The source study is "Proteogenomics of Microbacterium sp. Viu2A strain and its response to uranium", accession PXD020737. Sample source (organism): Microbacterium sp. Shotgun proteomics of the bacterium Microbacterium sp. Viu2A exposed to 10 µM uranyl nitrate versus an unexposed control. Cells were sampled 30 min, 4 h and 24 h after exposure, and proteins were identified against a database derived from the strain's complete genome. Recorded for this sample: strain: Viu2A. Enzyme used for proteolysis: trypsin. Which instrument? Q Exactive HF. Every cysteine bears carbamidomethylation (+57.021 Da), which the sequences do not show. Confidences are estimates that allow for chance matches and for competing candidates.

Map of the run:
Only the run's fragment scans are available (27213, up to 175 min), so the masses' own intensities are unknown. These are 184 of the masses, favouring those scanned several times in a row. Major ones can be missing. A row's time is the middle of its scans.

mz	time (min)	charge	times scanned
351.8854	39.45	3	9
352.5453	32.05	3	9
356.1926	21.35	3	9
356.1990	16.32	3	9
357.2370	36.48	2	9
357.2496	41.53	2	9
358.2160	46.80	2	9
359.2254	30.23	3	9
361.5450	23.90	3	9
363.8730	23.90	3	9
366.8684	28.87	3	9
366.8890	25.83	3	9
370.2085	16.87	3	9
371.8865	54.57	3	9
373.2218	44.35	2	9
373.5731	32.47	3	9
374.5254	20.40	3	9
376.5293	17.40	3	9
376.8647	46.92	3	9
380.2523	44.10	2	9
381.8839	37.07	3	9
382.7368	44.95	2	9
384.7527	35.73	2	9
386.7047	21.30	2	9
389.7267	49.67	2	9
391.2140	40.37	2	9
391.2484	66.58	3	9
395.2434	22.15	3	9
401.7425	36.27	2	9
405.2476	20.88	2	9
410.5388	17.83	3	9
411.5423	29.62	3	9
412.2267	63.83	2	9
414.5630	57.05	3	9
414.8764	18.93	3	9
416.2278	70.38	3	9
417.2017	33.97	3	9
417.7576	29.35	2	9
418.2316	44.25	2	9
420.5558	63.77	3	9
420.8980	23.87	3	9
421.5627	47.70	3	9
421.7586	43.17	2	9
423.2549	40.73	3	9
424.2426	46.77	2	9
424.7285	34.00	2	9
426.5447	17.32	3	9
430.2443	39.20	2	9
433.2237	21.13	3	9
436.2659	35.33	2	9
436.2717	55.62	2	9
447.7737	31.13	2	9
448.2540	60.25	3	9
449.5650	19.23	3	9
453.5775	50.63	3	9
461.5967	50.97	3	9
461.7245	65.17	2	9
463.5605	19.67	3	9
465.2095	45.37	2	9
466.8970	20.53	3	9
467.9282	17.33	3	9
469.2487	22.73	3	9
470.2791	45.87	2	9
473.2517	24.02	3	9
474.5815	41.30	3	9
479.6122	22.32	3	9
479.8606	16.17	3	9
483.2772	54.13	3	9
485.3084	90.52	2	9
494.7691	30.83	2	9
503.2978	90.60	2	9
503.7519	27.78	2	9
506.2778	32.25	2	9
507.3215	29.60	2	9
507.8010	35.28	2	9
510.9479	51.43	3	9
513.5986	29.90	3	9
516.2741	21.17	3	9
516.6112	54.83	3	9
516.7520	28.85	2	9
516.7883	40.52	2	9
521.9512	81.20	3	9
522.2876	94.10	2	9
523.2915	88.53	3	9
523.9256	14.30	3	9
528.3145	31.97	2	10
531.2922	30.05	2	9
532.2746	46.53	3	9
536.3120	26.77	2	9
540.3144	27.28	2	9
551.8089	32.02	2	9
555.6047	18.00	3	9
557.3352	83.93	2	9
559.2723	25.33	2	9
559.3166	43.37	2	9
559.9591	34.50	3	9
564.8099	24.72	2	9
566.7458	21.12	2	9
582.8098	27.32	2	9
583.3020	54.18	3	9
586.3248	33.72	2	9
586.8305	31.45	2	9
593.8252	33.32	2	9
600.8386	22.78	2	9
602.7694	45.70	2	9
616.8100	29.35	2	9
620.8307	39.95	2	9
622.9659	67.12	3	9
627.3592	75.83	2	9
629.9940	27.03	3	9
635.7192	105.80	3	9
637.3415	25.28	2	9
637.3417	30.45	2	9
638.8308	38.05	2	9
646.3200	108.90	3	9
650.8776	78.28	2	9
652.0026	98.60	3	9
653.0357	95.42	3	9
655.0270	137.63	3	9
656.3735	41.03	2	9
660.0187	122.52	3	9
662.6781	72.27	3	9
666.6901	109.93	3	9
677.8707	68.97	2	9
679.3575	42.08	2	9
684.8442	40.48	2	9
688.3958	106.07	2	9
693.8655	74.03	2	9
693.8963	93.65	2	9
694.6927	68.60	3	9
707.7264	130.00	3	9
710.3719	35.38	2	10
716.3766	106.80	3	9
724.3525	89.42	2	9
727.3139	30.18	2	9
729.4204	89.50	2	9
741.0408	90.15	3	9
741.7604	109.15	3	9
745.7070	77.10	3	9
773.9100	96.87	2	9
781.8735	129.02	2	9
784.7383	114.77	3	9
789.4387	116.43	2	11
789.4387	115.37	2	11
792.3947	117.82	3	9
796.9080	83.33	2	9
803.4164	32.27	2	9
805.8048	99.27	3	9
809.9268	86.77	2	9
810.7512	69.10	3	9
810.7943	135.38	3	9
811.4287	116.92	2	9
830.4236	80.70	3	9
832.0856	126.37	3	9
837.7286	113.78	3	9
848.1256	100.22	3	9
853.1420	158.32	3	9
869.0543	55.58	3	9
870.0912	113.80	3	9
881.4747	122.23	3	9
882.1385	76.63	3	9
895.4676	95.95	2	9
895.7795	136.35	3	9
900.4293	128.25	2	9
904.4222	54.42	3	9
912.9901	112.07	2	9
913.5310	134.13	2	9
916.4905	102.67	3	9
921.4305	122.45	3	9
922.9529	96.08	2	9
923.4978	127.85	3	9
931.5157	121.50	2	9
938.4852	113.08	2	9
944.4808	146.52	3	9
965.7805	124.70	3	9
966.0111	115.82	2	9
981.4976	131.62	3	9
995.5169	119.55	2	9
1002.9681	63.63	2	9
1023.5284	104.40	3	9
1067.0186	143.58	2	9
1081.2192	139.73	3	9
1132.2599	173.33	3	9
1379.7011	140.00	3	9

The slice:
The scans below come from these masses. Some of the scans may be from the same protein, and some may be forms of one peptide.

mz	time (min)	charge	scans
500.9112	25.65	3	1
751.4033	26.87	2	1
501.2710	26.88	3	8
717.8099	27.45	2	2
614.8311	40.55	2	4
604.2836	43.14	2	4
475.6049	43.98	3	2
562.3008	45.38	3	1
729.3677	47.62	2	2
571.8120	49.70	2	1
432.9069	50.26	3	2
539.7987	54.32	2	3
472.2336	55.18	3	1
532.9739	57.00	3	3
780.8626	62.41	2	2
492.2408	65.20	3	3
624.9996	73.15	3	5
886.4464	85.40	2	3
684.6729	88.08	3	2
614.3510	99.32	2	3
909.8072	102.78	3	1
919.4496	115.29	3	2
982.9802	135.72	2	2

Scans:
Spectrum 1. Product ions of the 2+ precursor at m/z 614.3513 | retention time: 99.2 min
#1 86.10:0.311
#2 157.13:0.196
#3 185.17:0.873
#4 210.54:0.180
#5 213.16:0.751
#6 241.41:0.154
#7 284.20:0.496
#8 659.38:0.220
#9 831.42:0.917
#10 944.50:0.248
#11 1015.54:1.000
Fragment ions: {"659.38": "y5", "831.42": "y7 +GD", "944.50": "y8 +I", "1015.54": "y9 +A", "213.16": "b2 +VL", "284.20": "b3 +A", "185.17": "a2", "86.10": "immonium L/I"}
Candidate: VLAIGDLLEER
Conf.: 0.90
Source protein: Oxidoreductase (MLI01_06470, A0A4Y4B4Y4, Microbacterium maritypicum)

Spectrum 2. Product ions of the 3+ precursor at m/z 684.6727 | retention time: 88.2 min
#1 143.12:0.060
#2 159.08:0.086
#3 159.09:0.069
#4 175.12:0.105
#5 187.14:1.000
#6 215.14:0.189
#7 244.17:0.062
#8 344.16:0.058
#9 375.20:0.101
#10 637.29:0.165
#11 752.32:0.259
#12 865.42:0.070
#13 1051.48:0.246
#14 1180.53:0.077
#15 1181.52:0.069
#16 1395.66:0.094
Fragment ions: {"175.12": "y1 +R", "375.20": "y3 +AE", "637.29": "y5 +FD", "752.32": "y6 +D", "865.42": "y7 +I", "1051.48": "y8 +W", "1180.53": "y9 +E", "1395.66": "y11 +SK", "215.14": "b2 +TL", "187.14": "a2", "159.08": "int(SA)", "344.16": "int(SAAN)", "159.09": "immonium W"}
Candidate: TLSAANVSKEWIDFDAER
Conf.: 0.99
Source protein: ROK family protein (F6W70_09005, A0AAD3X4Z5, Microbacterium maritypicum)

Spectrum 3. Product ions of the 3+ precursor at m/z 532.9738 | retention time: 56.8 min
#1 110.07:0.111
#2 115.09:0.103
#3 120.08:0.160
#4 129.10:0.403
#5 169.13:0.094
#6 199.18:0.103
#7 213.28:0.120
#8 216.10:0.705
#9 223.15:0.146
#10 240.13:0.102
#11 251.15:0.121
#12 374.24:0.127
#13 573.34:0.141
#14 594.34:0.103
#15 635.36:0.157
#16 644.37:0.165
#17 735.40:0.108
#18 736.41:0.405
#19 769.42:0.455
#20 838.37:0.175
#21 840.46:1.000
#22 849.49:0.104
Fragment ions: {"374.24": "y4", "573.34": "y6 +AQ", "644.37": "y7 +A", "769.42": "b7", "840.46": "b8 +A"}
Candidate: LVRAEAEAIAAQKVGA
Conf.: 0.90
Source protein: Small ribosomal subunit protein uS5 (rpsE, A0A4Y4B1K9, Microbacterium maritypicum)

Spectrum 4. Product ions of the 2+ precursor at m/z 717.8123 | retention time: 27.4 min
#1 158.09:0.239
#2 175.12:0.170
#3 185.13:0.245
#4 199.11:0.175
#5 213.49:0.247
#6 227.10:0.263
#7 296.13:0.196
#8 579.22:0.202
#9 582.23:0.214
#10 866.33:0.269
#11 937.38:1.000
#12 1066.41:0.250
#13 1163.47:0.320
Fragment ions: {"175.12": "y1 +R", "579.22": "y4 +DCE", "866.33": "y7 +TDA", "937.38": "y8 +A", "1066.41": "y9 +E", "1163.47": "y10 +P", "582.23": "y10(2+)", "185.13": "b2 +LA", "158.09": "y1-17", "199.11": "int(PE-28)", "227.10": "int(PE)"}
Candidate: LASPEATDADCER
Conf.: 0.99
Source protein: ABC transporter ATP-binding protein (PWF71_11695, A0AAJ5V975, Microbacterium maritypicum)

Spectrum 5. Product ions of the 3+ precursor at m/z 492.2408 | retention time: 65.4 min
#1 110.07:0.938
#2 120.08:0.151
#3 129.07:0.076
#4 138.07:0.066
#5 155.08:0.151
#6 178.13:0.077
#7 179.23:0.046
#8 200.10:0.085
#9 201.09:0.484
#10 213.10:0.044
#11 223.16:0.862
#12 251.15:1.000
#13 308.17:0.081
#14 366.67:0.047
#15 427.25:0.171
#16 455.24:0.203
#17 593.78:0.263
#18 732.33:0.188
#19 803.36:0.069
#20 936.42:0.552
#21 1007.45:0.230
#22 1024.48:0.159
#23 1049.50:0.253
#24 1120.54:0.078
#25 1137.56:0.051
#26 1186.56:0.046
Fragment ions: {"251.15": "b2 +HL", "308.17": "b3 +G", "455.24": "b4 +F", "1186.56": "b10", "593.78": "b10(2+)", "200.10": "y2-18", "201.09": "y2-17", "223.16": "a2", "427.25": "a4", "732.33": "int(PFRSED)", "110.07": "immonium H", "120.08": "immonium F"}
Candidate: HLGFPFRSEDAQA
Conf.: 0.90
Source protein: 50S ribosomal protein L5 (rplE, A0ACD4B3S2, Microbacterium maritypicum)

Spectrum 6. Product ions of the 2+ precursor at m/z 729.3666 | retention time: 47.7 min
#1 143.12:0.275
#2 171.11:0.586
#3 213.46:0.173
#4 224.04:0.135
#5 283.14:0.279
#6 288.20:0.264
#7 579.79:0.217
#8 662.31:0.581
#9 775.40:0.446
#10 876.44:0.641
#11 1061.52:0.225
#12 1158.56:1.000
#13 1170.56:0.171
Fragment ions: {"662.31": "y6", "775.40": "y7 +L", "876.44": "y8 +T", "1061.52": "y10 +GQ", "1158.56": "y11 +P", "579.79": "y11(2+)", "171.11": "b2 +VA", "143.12": "a2", "283.14": "int(PGQ)"}
Candidate: VAEPGQTLSDDVAR
Conf.: 0.90
Source protein: O-succinylbenzoate synthase (NMQ05_03795, A0ACD4B8Q7, Microbacterium maritypicum)

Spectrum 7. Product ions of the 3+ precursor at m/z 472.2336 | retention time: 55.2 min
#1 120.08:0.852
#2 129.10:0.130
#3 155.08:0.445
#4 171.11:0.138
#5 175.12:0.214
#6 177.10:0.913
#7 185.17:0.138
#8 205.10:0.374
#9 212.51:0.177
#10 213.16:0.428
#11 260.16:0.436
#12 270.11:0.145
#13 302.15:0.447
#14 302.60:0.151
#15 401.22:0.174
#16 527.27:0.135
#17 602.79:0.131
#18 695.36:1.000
Fragment ions: {"175.12": "y1 +R", "527.27": "y5", "695.36": "y7 +PA", "205.10": "b2 +GF", "177.10": "a2", "155.08": "int(PG)", "270.11": "int(DPG)", "302.15": "int(PGF)", "401.22": "int(PGFV)", "120.08": "immonium F"}
Candidate: GFDPGFVPATGGHR
Conf.: 0.80
Also possible: anything else 0.20
Source protein: VOC family protein (NMQ05_15410, A0ACD4B512, Microbacterium maritypicum), if the peptide is right

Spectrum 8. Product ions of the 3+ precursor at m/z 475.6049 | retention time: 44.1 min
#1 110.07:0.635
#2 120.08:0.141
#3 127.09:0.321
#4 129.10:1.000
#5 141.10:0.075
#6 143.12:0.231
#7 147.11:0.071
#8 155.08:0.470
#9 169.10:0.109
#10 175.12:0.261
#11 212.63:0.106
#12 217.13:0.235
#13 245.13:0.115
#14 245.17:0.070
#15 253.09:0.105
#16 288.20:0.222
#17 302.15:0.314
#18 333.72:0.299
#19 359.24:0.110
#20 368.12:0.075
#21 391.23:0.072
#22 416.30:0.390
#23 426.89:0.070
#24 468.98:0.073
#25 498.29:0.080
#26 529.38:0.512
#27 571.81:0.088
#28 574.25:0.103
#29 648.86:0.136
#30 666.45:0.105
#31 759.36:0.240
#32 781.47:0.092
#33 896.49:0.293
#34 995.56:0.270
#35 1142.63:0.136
Fragment ions: {"147.11": "y1 +K", "416.30": "y3 +LR", "529.38": "y4 +L", "666.45": "y5 +H", "333.72": "y5(2+)", "781.47": "y6 +D", "391.23": "y6(2+)", "896.49": "y7 +D", "995.56": "y8 +V", "498.29": "y8(2+)", "1142.63": "y9 +F", "571.81": "y9(2+)", "648.86": "y11(2+) +GP", "759.36": "b7", "129.10": "y1-18", "169.10": "b2-17", "127.09": "int(GP-28)", "155.08": "int(GP)", "217.13": "int(PF-28)", "245.13": "int(PF)", "253.09": "int(DH)", "302.15": "int(GPF)", "368.12": "int(DDH)", "574.25": "int(PFVDD)", "110.07": "immonium H", "120.08": "immonium F"}
Candidate: KGPFVDDHLLRK
Conf.: 0.99
Source protein: 30S ribosomal protein S19 (rpsS, A0ACD4B4A0, Microbacterium maritypicum)

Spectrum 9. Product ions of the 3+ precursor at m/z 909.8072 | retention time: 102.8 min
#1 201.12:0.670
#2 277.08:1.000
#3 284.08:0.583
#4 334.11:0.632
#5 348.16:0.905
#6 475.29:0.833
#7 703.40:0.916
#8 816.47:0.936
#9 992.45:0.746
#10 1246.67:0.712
Fragment ions: {"475.29": "y4", "703.40": "y6 +VE", "816.47": "y7 +L", "1246.67": "y11", "201.12": "b2 +SI", "348.16": "b3 +M[+15.9949]", "277.08": "int(M[+15.9949]E)", "334.11": "int(M[+15.9949]EG)"}
Candidate: SIM[+15.9949]EGIQYSTINKDTTLLVEQSIK
Conf.: 0.90
Source protein: Sugar ABC transporter substrate-binding protein (xylF, A0A4Y4BA09, Microbacterium maritypicum)

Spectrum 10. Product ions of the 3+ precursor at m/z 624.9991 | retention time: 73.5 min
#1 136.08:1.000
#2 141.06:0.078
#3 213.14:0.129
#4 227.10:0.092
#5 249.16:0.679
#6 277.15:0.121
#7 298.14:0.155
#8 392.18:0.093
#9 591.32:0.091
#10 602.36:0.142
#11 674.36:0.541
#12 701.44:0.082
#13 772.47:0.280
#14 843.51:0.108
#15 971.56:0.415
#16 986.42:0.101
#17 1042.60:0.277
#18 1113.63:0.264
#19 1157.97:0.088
Fragment ions: {"602.36": "y6", "772.47": "y8 +AV", "843.51": "y9 +A", "971.56": "y11 +GA", "1042.60": "y12 +A", "1113.63": "y13 +A", "277.15": "b2 +YL", "392.18": "b3 +D", "249.16": "a2", "227.10": "int(PE)", "298.14": "int(PEA)", "136.08": "immonium Y"}
Candidate: YLDPEAAAAGAAAVAAQGKK
Conf.: 0.90
Source protein: Phosphoglyceromutase (NMQ05_13720, A0ACD4B3T7, Microbacterium maritypicum)

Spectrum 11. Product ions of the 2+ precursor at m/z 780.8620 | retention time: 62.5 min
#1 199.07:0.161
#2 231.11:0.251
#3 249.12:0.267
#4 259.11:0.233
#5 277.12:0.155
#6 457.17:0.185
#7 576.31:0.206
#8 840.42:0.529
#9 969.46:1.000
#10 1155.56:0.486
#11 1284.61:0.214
Fragment ions: {"576.31": "y6", "840.42": "y8 +TY", "969.46": "y9 +E", "1155.56": "y11 +SV", "1284.61": "y12 +E", "277.12": "b2 +EF", "259.11": "b2-18", "249.12": "a2"}
Candidate: EFESVETYAATSAR
Conf.: 0.90
Source protein: ROK family protein (F6W70_09005, A0AAD3X4Z5, Microbacterium maritypicum)

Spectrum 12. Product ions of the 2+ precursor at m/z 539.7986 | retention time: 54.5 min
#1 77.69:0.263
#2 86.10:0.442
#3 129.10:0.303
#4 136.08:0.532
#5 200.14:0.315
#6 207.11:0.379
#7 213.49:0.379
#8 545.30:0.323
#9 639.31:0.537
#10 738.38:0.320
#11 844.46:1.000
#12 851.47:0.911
Fragment ions: {"639.31": "y5", "738.38": "y6 +V", "851.47": "y7 +I", "200.14": "a2", "86.10": "immonium L/I"}
Candidate: QVIVSTFER
Conf.: 0.90
Source protein: DUF4259 domain-containing protein (PWF71_11780, A0AAJ5SHS2, Microbacterium maritypicum)

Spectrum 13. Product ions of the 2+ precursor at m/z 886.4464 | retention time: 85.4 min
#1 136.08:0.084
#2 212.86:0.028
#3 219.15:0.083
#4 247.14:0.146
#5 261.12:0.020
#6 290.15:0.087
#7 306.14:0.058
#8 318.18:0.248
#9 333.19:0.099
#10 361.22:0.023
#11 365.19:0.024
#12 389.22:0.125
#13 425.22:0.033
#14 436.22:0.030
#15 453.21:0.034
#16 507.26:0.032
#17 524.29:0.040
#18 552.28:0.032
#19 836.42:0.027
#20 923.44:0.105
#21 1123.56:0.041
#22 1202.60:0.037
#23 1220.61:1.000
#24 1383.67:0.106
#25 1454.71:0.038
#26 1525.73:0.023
Fragment ions: {"333.19": "y3 +ASR", "836.42": "y8", "923.44": "y9 +S", "1123.56": "y11 +SL", "1220.61": "y12 +P", "1383.67": "y13 +Y", "1454.71": "y14 +A", "1525.73": "y15 +A", "247.14": "b2 +VF", "318.18": "b3 +A", "389.22": "b4 +A", "552.28": "b5 +Y", "453.21": "y9-18(2+)", "1202.60": "y12-18", "219.15": "a2", "361.22": "a4", "524.29": "a5", "261.12": "int(YP)", "290.15": "int(FAA)", "306.14": "int(AAY)", "136.08": "immonium Y"}
Candidate: VFAAYPSLSSSITDASR
Conf.: 0.99
Source protein: NAD(P)H-quinone dehydrogenase (F6W70_15255, A0AAD3ZYS6, Microbacterium maritypicum)

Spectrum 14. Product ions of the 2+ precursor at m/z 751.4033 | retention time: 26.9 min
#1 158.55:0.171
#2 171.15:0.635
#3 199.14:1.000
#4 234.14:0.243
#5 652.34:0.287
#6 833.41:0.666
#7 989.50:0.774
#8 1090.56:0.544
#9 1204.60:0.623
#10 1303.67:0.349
Fragment ions: {"234.14": "y2 +SK", "833.41": "y8", "989.50": "y10 +GV", "1090.56": "y11 +T", "1204.60": "y12 +N", "1303.67": "y13 +V", "652.34": "y13(2+)", "199.14": "b2 +VV", "171.15": "a2"}
Candidate: VVVNTGVGEAARDSK
Conf.: 0.90
Source protein: 50S ribosomal protein L5 (rplE, A0ACD4B3S2, Microbacterium maritypicum)

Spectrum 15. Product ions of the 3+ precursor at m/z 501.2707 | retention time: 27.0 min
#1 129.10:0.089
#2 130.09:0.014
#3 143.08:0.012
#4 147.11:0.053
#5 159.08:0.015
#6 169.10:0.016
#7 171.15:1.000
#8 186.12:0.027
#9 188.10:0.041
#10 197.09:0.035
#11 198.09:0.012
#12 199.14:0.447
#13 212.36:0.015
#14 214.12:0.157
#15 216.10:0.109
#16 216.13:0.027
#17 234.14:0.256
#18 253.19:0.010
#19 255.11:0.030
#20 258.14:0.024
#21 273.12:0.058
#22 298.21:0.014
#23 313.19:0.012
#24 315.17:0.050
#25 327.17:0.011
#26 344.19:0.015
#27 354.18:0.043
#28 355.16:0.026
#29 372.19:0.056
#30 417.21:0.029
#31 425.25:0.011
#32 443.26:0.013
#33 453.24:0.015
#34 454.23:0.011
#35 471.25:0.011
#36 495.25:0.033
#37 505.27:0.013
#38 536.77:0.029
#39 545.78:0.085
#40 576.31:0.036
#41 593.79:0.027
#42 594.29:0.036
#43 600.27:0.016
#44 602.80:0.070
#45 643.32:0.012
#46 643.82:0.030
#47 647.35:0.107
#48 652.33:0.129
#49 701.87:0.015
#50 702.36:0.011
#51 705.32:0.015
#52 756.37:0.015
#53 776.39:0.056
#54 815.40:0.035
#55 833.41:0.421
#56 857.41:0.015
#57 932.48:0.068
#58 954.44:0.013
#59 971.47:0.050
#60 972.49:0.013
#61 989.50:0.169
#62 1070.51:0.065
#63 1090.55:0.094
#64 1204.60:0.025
The same neutral mass as scan 14, in a different charge state and at about the same time. Recurring here: scan 14's b2, y2, y8, y10, y11, y12 and y13(2+).
Fragment ions: {"147.11": "y1 +K", "234.14": "y2 +S", "505.27": "y4 +RD", "576.31": "y5 +A", "647.35": "y6 +A", "776.39": "y7 +E", "833.41": "y8 +G", "417.21": "y8(2+)", "932.48": "y9 +V", "989.50": "y10 +G", "495.25": "y10(2+)", "1090.55": "y11 +T", "545.78": "y11(2+)", "1204.60": "y12 +N", "602.80": "y12(2+)", "652.33": "y13(2+) +V", "701.87": "y14(2+) +V", "199.14": "b2 +VV", "298.21": "b3 +V", "129.10": "y1-18", "130.09": "y1-17", "216.13": "y2-18", "815.40": "y8-18", "536.77": "y11-18(2+)", "593.79": "y12-18(2+)", "594.29": "y12-17(2+)", "643.82": "y13-17(2+)", "171.15": "a2", "143.08": "int(AA)", "159.08": "int(TG)", "186.12": "int(VN-28)", "188.10": "int(NT-28)", "198.09": "int(NT-18)", "214.12": "int(VN)", "216.10": "int(NT)", "255.11": "int(NTG-18)", "258.14": "int(TGV)", "273.12": "int(NTG)", "313.19": "int(VVN)", "315.17": "int(VNT)", "372.19": "int(VNTG)"}
Candidate: VVVNTGVGEAARDSK
Conf.: 0.99
Source protein: 50S ribosomal protein L5 (rplE, A0ACD4B3S2, Microbacterium maritypicum)

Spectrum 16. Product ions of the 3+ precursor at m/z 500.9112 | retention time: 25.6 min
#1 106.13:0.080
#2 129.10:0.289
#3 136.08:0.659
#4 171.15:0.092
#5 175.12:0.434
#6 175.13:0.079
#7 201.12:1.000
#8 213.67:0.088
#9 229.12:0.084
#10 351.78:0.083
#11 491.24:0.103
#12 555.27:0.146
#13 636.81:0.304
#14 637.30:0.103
Fragment ions: {"175.12": "y1 +R", "491.24": "y8(2+)", "555.27": "y10(2+) +GA", "636.81": "y11(2+) +Y", "229.12": "b2 +DL", "201.12": "a2", "136.08": "immonium Y"}
Candidate: DLYGAPEASERHR
Conf.: 0.90
Source protein: CTP synthase (NMQ05_06785, A0ACD4B9K5, Microbacterium maritypicum)

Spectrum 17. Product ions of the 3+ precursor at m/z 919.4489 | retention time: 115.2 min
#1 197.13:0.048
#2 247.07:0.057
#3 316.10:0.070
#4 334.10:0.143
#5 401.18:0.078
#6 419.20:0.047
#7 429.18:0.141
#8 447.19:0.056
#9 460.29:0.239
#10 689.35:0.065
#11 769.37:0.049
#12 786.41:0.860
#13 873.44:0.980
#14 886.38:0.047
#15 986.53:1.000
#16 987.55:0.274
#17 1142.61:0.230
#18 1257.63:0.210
Fragment ions: {"460.29": "y4", "689.35": "y6 +ND", "786.41": "y7 +P", "873.44": "y8 +S", "986.53": "y9 +L", "1142.61": "y11 +GV", "1257.63": "y12 +D", "247.07": "b2 +MD", "334.10": "b3 +S", "447.19": "b4 +I", "769.37": "y7-17", "316.10": "b3-18", "429.18": "b4-18", "419.20": "a4"}
Candidate: MDSILTSTYGSETLDGVLSPNDTLAR
Conf.: 0.90
Source protein: Sugar ABC transporter substrate-binding protein (xylF, A0A4Y4BA09, Microbacterium maritypicum)

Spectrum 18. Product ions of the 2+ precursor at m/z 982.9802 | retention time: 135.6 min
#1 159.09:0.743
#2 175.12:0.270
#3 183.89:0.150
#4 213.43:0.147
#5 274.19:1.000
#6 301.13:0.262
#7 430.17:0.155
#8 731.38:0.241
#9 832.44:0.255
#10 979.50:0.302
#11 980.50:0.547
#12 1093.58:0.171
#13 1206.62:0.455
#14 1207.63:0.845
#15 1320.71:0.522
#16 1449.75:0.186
Fragment ions: {"175.12": "y1 +R", "274.19": "y2 +V", "731.38": "y6", "832.44": "y7 +T", "979.50": "y8 +F", "1206.62": "y10 +NL", "301.13": "int(WN)", "430.17": "int(EWN)", "159.09": "immonium W"}
Candidate: SEWNELNLFTGWVDVR
Conf.: 0.90
Source protein: Phosphoglyceromutase (NMQ05_13720, A0ACD4B3T7, Microbacterium maritypicum)

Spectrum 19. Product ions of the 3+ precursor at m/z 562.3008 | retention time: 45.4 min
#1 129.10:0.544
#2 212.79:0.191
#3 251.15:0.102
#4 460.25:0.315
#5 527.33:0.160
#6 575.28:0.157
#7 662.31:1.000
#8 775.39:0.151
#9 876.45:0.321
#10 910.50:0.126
Compared with scan 6, the neutral mass is about 227.16 Da heavier. Shared peaks include that scan's y6, y7 and y8.
Fragment ions: {"460.25": "y4", "575.28": "y5 +D", "662.31": "y6 +S", "775.39": "y7 +L", "876.45": "y8 +T", "527.33": "b5", "910.50": "b9"}
Candidate: VKVAEPGQTLSDDVAR
Conf.: 0.90
Source protein: O-succinylbenzoate synthase (NMQ05_03795, A0ACD4B8Q7, Microbacterium maritypicum)

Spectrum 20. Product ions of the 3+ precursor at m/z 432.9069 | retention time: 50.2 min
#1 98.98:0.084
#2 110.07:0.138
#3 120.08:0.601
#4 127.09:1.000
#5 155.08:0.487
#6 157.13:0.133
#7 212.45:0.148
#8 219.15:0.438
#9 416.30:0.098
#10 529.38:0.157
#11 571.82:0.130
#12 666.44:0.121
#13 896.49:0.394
Compared with scan 8, the neutral mass is about 128.09 Da lighter. Recurring here: scan 8's y3, y4, y5, y7 and y9(2+).
Fragment ions: {"416.30": "y3 +LRK", "529.38": "y4 +L", "666.44": "y5 +H", "896.49": "y7 +DD", "571.82": "y9(2+) +FV", "155.08": "b2 +GP", "127.09": "a2", "110.07": "immonium H", "120.08": "immonium F"}
Candidate: GPFVDDHLLRK
Conf.: 0.99
Source protein: 30S ribosomal protein S19 (rpsS, A0ACD4B4A0, Microbacterium maritypicum)

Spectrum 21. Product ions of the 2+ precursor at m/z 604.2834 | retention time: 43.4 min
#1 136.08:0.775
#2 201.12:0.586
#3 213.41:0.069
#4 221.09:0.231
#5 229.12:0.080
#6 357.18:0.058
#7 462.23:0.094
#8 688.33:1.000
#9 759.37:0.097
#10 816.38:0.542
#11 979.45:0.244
Fragment ions: {"462.23": "y4", "688.33": "y6 +PE", "759.37": "y7 +A", "816.38": "y8 +G", "979.45": "y9 +Y", "229.12": "b2 +DL", "201.12": "a2", "221.09": "int(YG)", "136.08": "immonium Y"}
Candidate: DLYGAPEASER
Conf.: 0.99
Source protein: CTP synthase (NMQ05_06785, A0ACD4B9K5, Microbacterium maritypicum)

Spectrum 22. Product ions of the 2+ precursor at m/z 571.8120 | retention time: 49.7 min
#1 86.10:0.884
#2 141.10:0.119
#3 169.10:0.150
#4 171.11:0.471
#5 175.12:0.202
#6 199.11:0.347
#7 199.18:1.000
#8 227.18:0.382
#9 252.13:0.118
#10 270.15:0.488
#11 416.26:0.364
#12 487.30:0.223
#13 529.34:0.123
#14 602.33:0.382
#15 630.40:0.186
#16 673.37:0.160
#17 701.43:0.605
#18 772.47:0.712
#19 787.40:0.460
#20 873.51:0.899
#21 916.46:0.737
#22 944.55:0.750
Fragment ions: {"175.12": "y1 +R", "416.26": "y4 +AGL", "487.30": "y5 +A", "602.33": "y6 +D", "673.37": "y7 +A", "787.40": "y8 +N", "916.46": "y9 +E", "227.18": "b2 +LL", "199.18": "a2", "171.11": "int(GL)", "86.10": "immonium L/I"}
Candidate: LLENADAAGLR
Conf.: 0.99
Source protein: Oxidoreductase (MLI01_06470, A0A4Y4B4Y4, Microbacterium maritypicum)
Probably co-isolated: TPATAATILQR/2 at m/z 571.83, with b2 199.11, b3 270.15, y5 630.40, y6 701.43, y7 772.47, y9 944.55

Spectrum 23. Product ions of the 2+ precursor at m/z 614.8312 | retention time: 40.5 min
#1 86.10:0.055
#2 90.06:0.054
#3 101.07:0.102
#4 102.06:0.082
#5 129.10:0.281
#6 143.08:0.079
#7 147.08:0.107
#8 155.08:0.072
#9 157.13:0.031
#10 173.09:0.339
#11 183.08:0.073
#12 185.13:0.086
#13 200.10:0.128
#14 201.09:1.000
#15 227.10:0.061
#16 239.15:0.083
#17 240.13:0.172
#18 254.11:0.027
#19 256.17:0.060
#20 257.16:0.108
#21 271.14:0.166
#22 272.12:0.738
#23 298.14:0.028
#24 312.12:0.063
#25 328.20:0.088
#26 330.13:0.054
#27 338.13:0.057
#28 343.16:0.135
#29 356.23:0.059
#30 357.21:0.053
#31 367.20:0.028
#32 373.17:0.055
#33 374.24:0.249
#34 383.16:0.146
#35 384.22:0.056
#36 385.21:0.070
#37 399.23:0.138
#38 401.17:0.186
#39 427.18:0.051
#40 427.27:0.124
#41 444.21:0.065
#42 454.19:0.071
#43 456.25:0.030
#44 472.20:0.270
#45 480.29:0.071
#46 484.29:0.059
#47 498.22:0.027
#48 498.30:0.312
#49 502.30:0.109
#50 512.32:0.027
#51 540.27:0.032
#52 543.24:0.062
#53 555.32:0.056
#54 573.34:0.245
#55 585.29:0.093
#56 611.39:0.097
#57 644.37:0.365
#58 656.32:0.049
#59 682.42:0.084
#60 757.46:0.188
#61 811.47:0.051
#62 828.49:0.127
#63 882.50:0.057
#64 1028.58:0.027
Relative to scan 3, this peptide measures about 368.25 Da lighter. Shared peaks include that scan's y4, y6 and y7. Moved by the same mass: that scan's b7 to 401.17 (b4 here), b8 to 472.20 (b5 here).
Fragment ions: {"90.06": "y1 +A", "147.08": "y2 +G", "374.24": "y4 +KV", "502.30": "y5 +Q", "573.34": "y6 +A", "644.37": "y7 +A", "757.46": "y8 +I", "828.49": "y9 +A", "1028.58": "y11 +AE", "201.09": "b2 +AE", "272.12": "b3 +A", "401.17": "b4 +E", "472.20": "b5 +A", "585.29": "b6 +I", "656.32": "b7 +A", "356.23": "y4-18", "357.21": "y4-17", "811.47": "y9-17", "183.08": "b2-18", "254.11": "b3-18", "383.16": "b4-18", "454.19": "b5-18", "173.09": "a2", "373.17": "a4", "444.21": "a5", "143.08": "int(AA)", "157.13": "int(AI-28)", "185.13": "int(AI)", "200.10": "int(AQ)", "256.17": "int(AIA)", "257.16": "int(QK)", "271.14": "int(AAQ)", "312.12": "int(EAE-18)", "328.20": "int(AQK)", "330.13": "int(EAE)", "384.22": "int(IAAQ)", "385.21": "int(AEAI)", "399.23": "int(AAQK)", "427.27": "int(AQKV)", "86.10": "immonium L/I", "101.07": "immonium Q", "102.06": "immonium E"}
Candidate: AEAEAIAAQKVGA
Conf.: 0.99
Source protein: Small ribosomal subunit protein uS5 (rpsE, A0A4Y4B1K9, Microbacterium maritypicum)

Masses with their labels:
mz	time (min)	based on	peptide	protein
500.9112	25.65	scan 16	DLYGAPEASERHR	CTP synthase (A0ACD4B9K5)
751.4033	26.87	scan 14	VVVNTGVGEAARDSK	rplE
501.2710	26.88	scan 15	VVVNTGVGEAARDSK	rplE
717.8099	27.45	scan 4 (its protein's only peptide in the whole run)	LASPEATDADCER	ABC transporter ATP-binding protein (A0AAJ5V975) (rests on one peptide)
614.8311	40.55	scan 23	AEAEAIAAQKVGA	rpsE
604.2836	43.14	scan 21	DLYGAPEASER	CTP synthase (A0ACD4B9K5)
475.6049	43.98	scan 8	KGPFVDDHLLRK	rpsS
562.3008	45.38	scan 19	VKVAEPGQTLSDDVAR	O-succinylbenzoate synthase (A0ACD4B8Q7)
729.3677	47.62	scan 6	VAEPGQTLSDDVAR	O-succinylbenzoate synthase (A0ACD4B8Q7)
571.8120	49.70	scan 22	LLENADAAGLR	Oxidoreductase (A0A4Y4B4Y4)
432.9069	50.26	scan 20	GPFVDDHLLRK	rpsS
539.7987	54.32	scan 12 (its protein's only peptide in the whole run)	QVIVSTFER	DUF4259 domain-containing protein (A0AAJ5SHS2) (rests on one peptide)
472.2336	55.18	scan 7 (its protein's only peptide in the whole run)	GFDPGFVPATGGHR (uncertain)	VOC family protein (A0ACD4B512), if the peptide is right (rests on one peptide)
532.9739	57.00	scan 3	LVRAEAEAIAAQKVGA	rpsE
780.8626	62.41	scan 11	EFESVETYAATSAR	ROK family protein (A0AAD3X4Z5)
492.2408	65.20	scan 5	HLGFPFRSEDAQA	rplE
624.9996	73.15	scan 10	YLDPEAAAAGAAAVAAQGKK	Phosphoglyceromutase (A0ACD4B3T7)
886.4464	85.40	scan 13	VFAAYPSLSSSITDASR	NAD(P)H-quinone dehydrogenase (A0AAD3ZYS6)
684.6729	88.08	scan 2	TLSAANVSKEWIDFDAER	ROK family protein (A0AAD3X4Z5)
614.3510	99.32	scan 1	VLAIGDLLEER	Oxidoreductase (A0A4Y4B4Y4)
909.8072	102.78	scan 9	SIM[+15.9949]EGIQYSTINKDTTLLVEQSIK	xylF
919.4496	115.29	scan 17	MDSILTSTYGSETLDGVLSPNDTLAR	xylF
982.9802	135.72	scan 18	SEWNELNLFTGWVDVR	Phosphoglyceromutase (A0ACD4B3T7)

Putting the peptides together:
- Scans 1 and 22: 2 peptides of Oxidoreductase (MLI01_06470, A0A4Y4B4Y4, Microbacterium maritypicum). These scans cover residues 34-44 and 111-121 of its 379 residues.
- Scans 2 and 11: 2 peptides of ROK family protein (F6W70_09005, A0AAD3X4Z5, Microbacterium maritypicum). These scans cover residues 77-94 and 162-175 of its 248 residues.
- Scans 3 and 23: 2 peptides of Small ribosomal subunit protein uS5 (rpsE, A0A4Y4B1K9, Microbacterium maritypicum). These scans cover residues 218-233 of its 233 residues.
- Scans 5, 14 and 15: 2 peptides of 50S ribosomal protein L5 (rplE, A0ACD4B3S2, Microbacterium maritypicum). These scans cover residues 46-60 and 184-196 of its 196 residues.
- Scans 6 and 19: 2 peptides of O-succinylbenzoate synthase (NMQ05_03795, A0ACD4B8Q7, Microbacterium maritypicum). These scans cover residues 106-121 of its 327 residues.
- Scans 8 and 20: 2 peptides of 30S ribosomal protein S19 (rpsS, A0ACD4B4A0, Microbacterium maritypicum). These scans cover residues 7-18 of its 93 residues.
- Scans 9 and 17: 2 peptides of Sugar ABC transporter substrate-binding protein (xylF, A0A4Y4BA09, Microbacterium maritypicum). These scans cover residues 236-261 and 289-312 of its 371 residues.
- Scans 10 and 18: 2 peptides of Phosphoglyceromutase (NMQ05_13720, A0ACD4B3T7, Microbacterium maritypicum). These scans cover residues 15-30 and 230-249 of its 249 residues.
- Scans 16 and 21: 2 peptides of CTP synthase (NMQ05_06785, A0ACD4B9K5, Microbacterium maritypicum). These scans cover residues 466-478 of its 564 residues.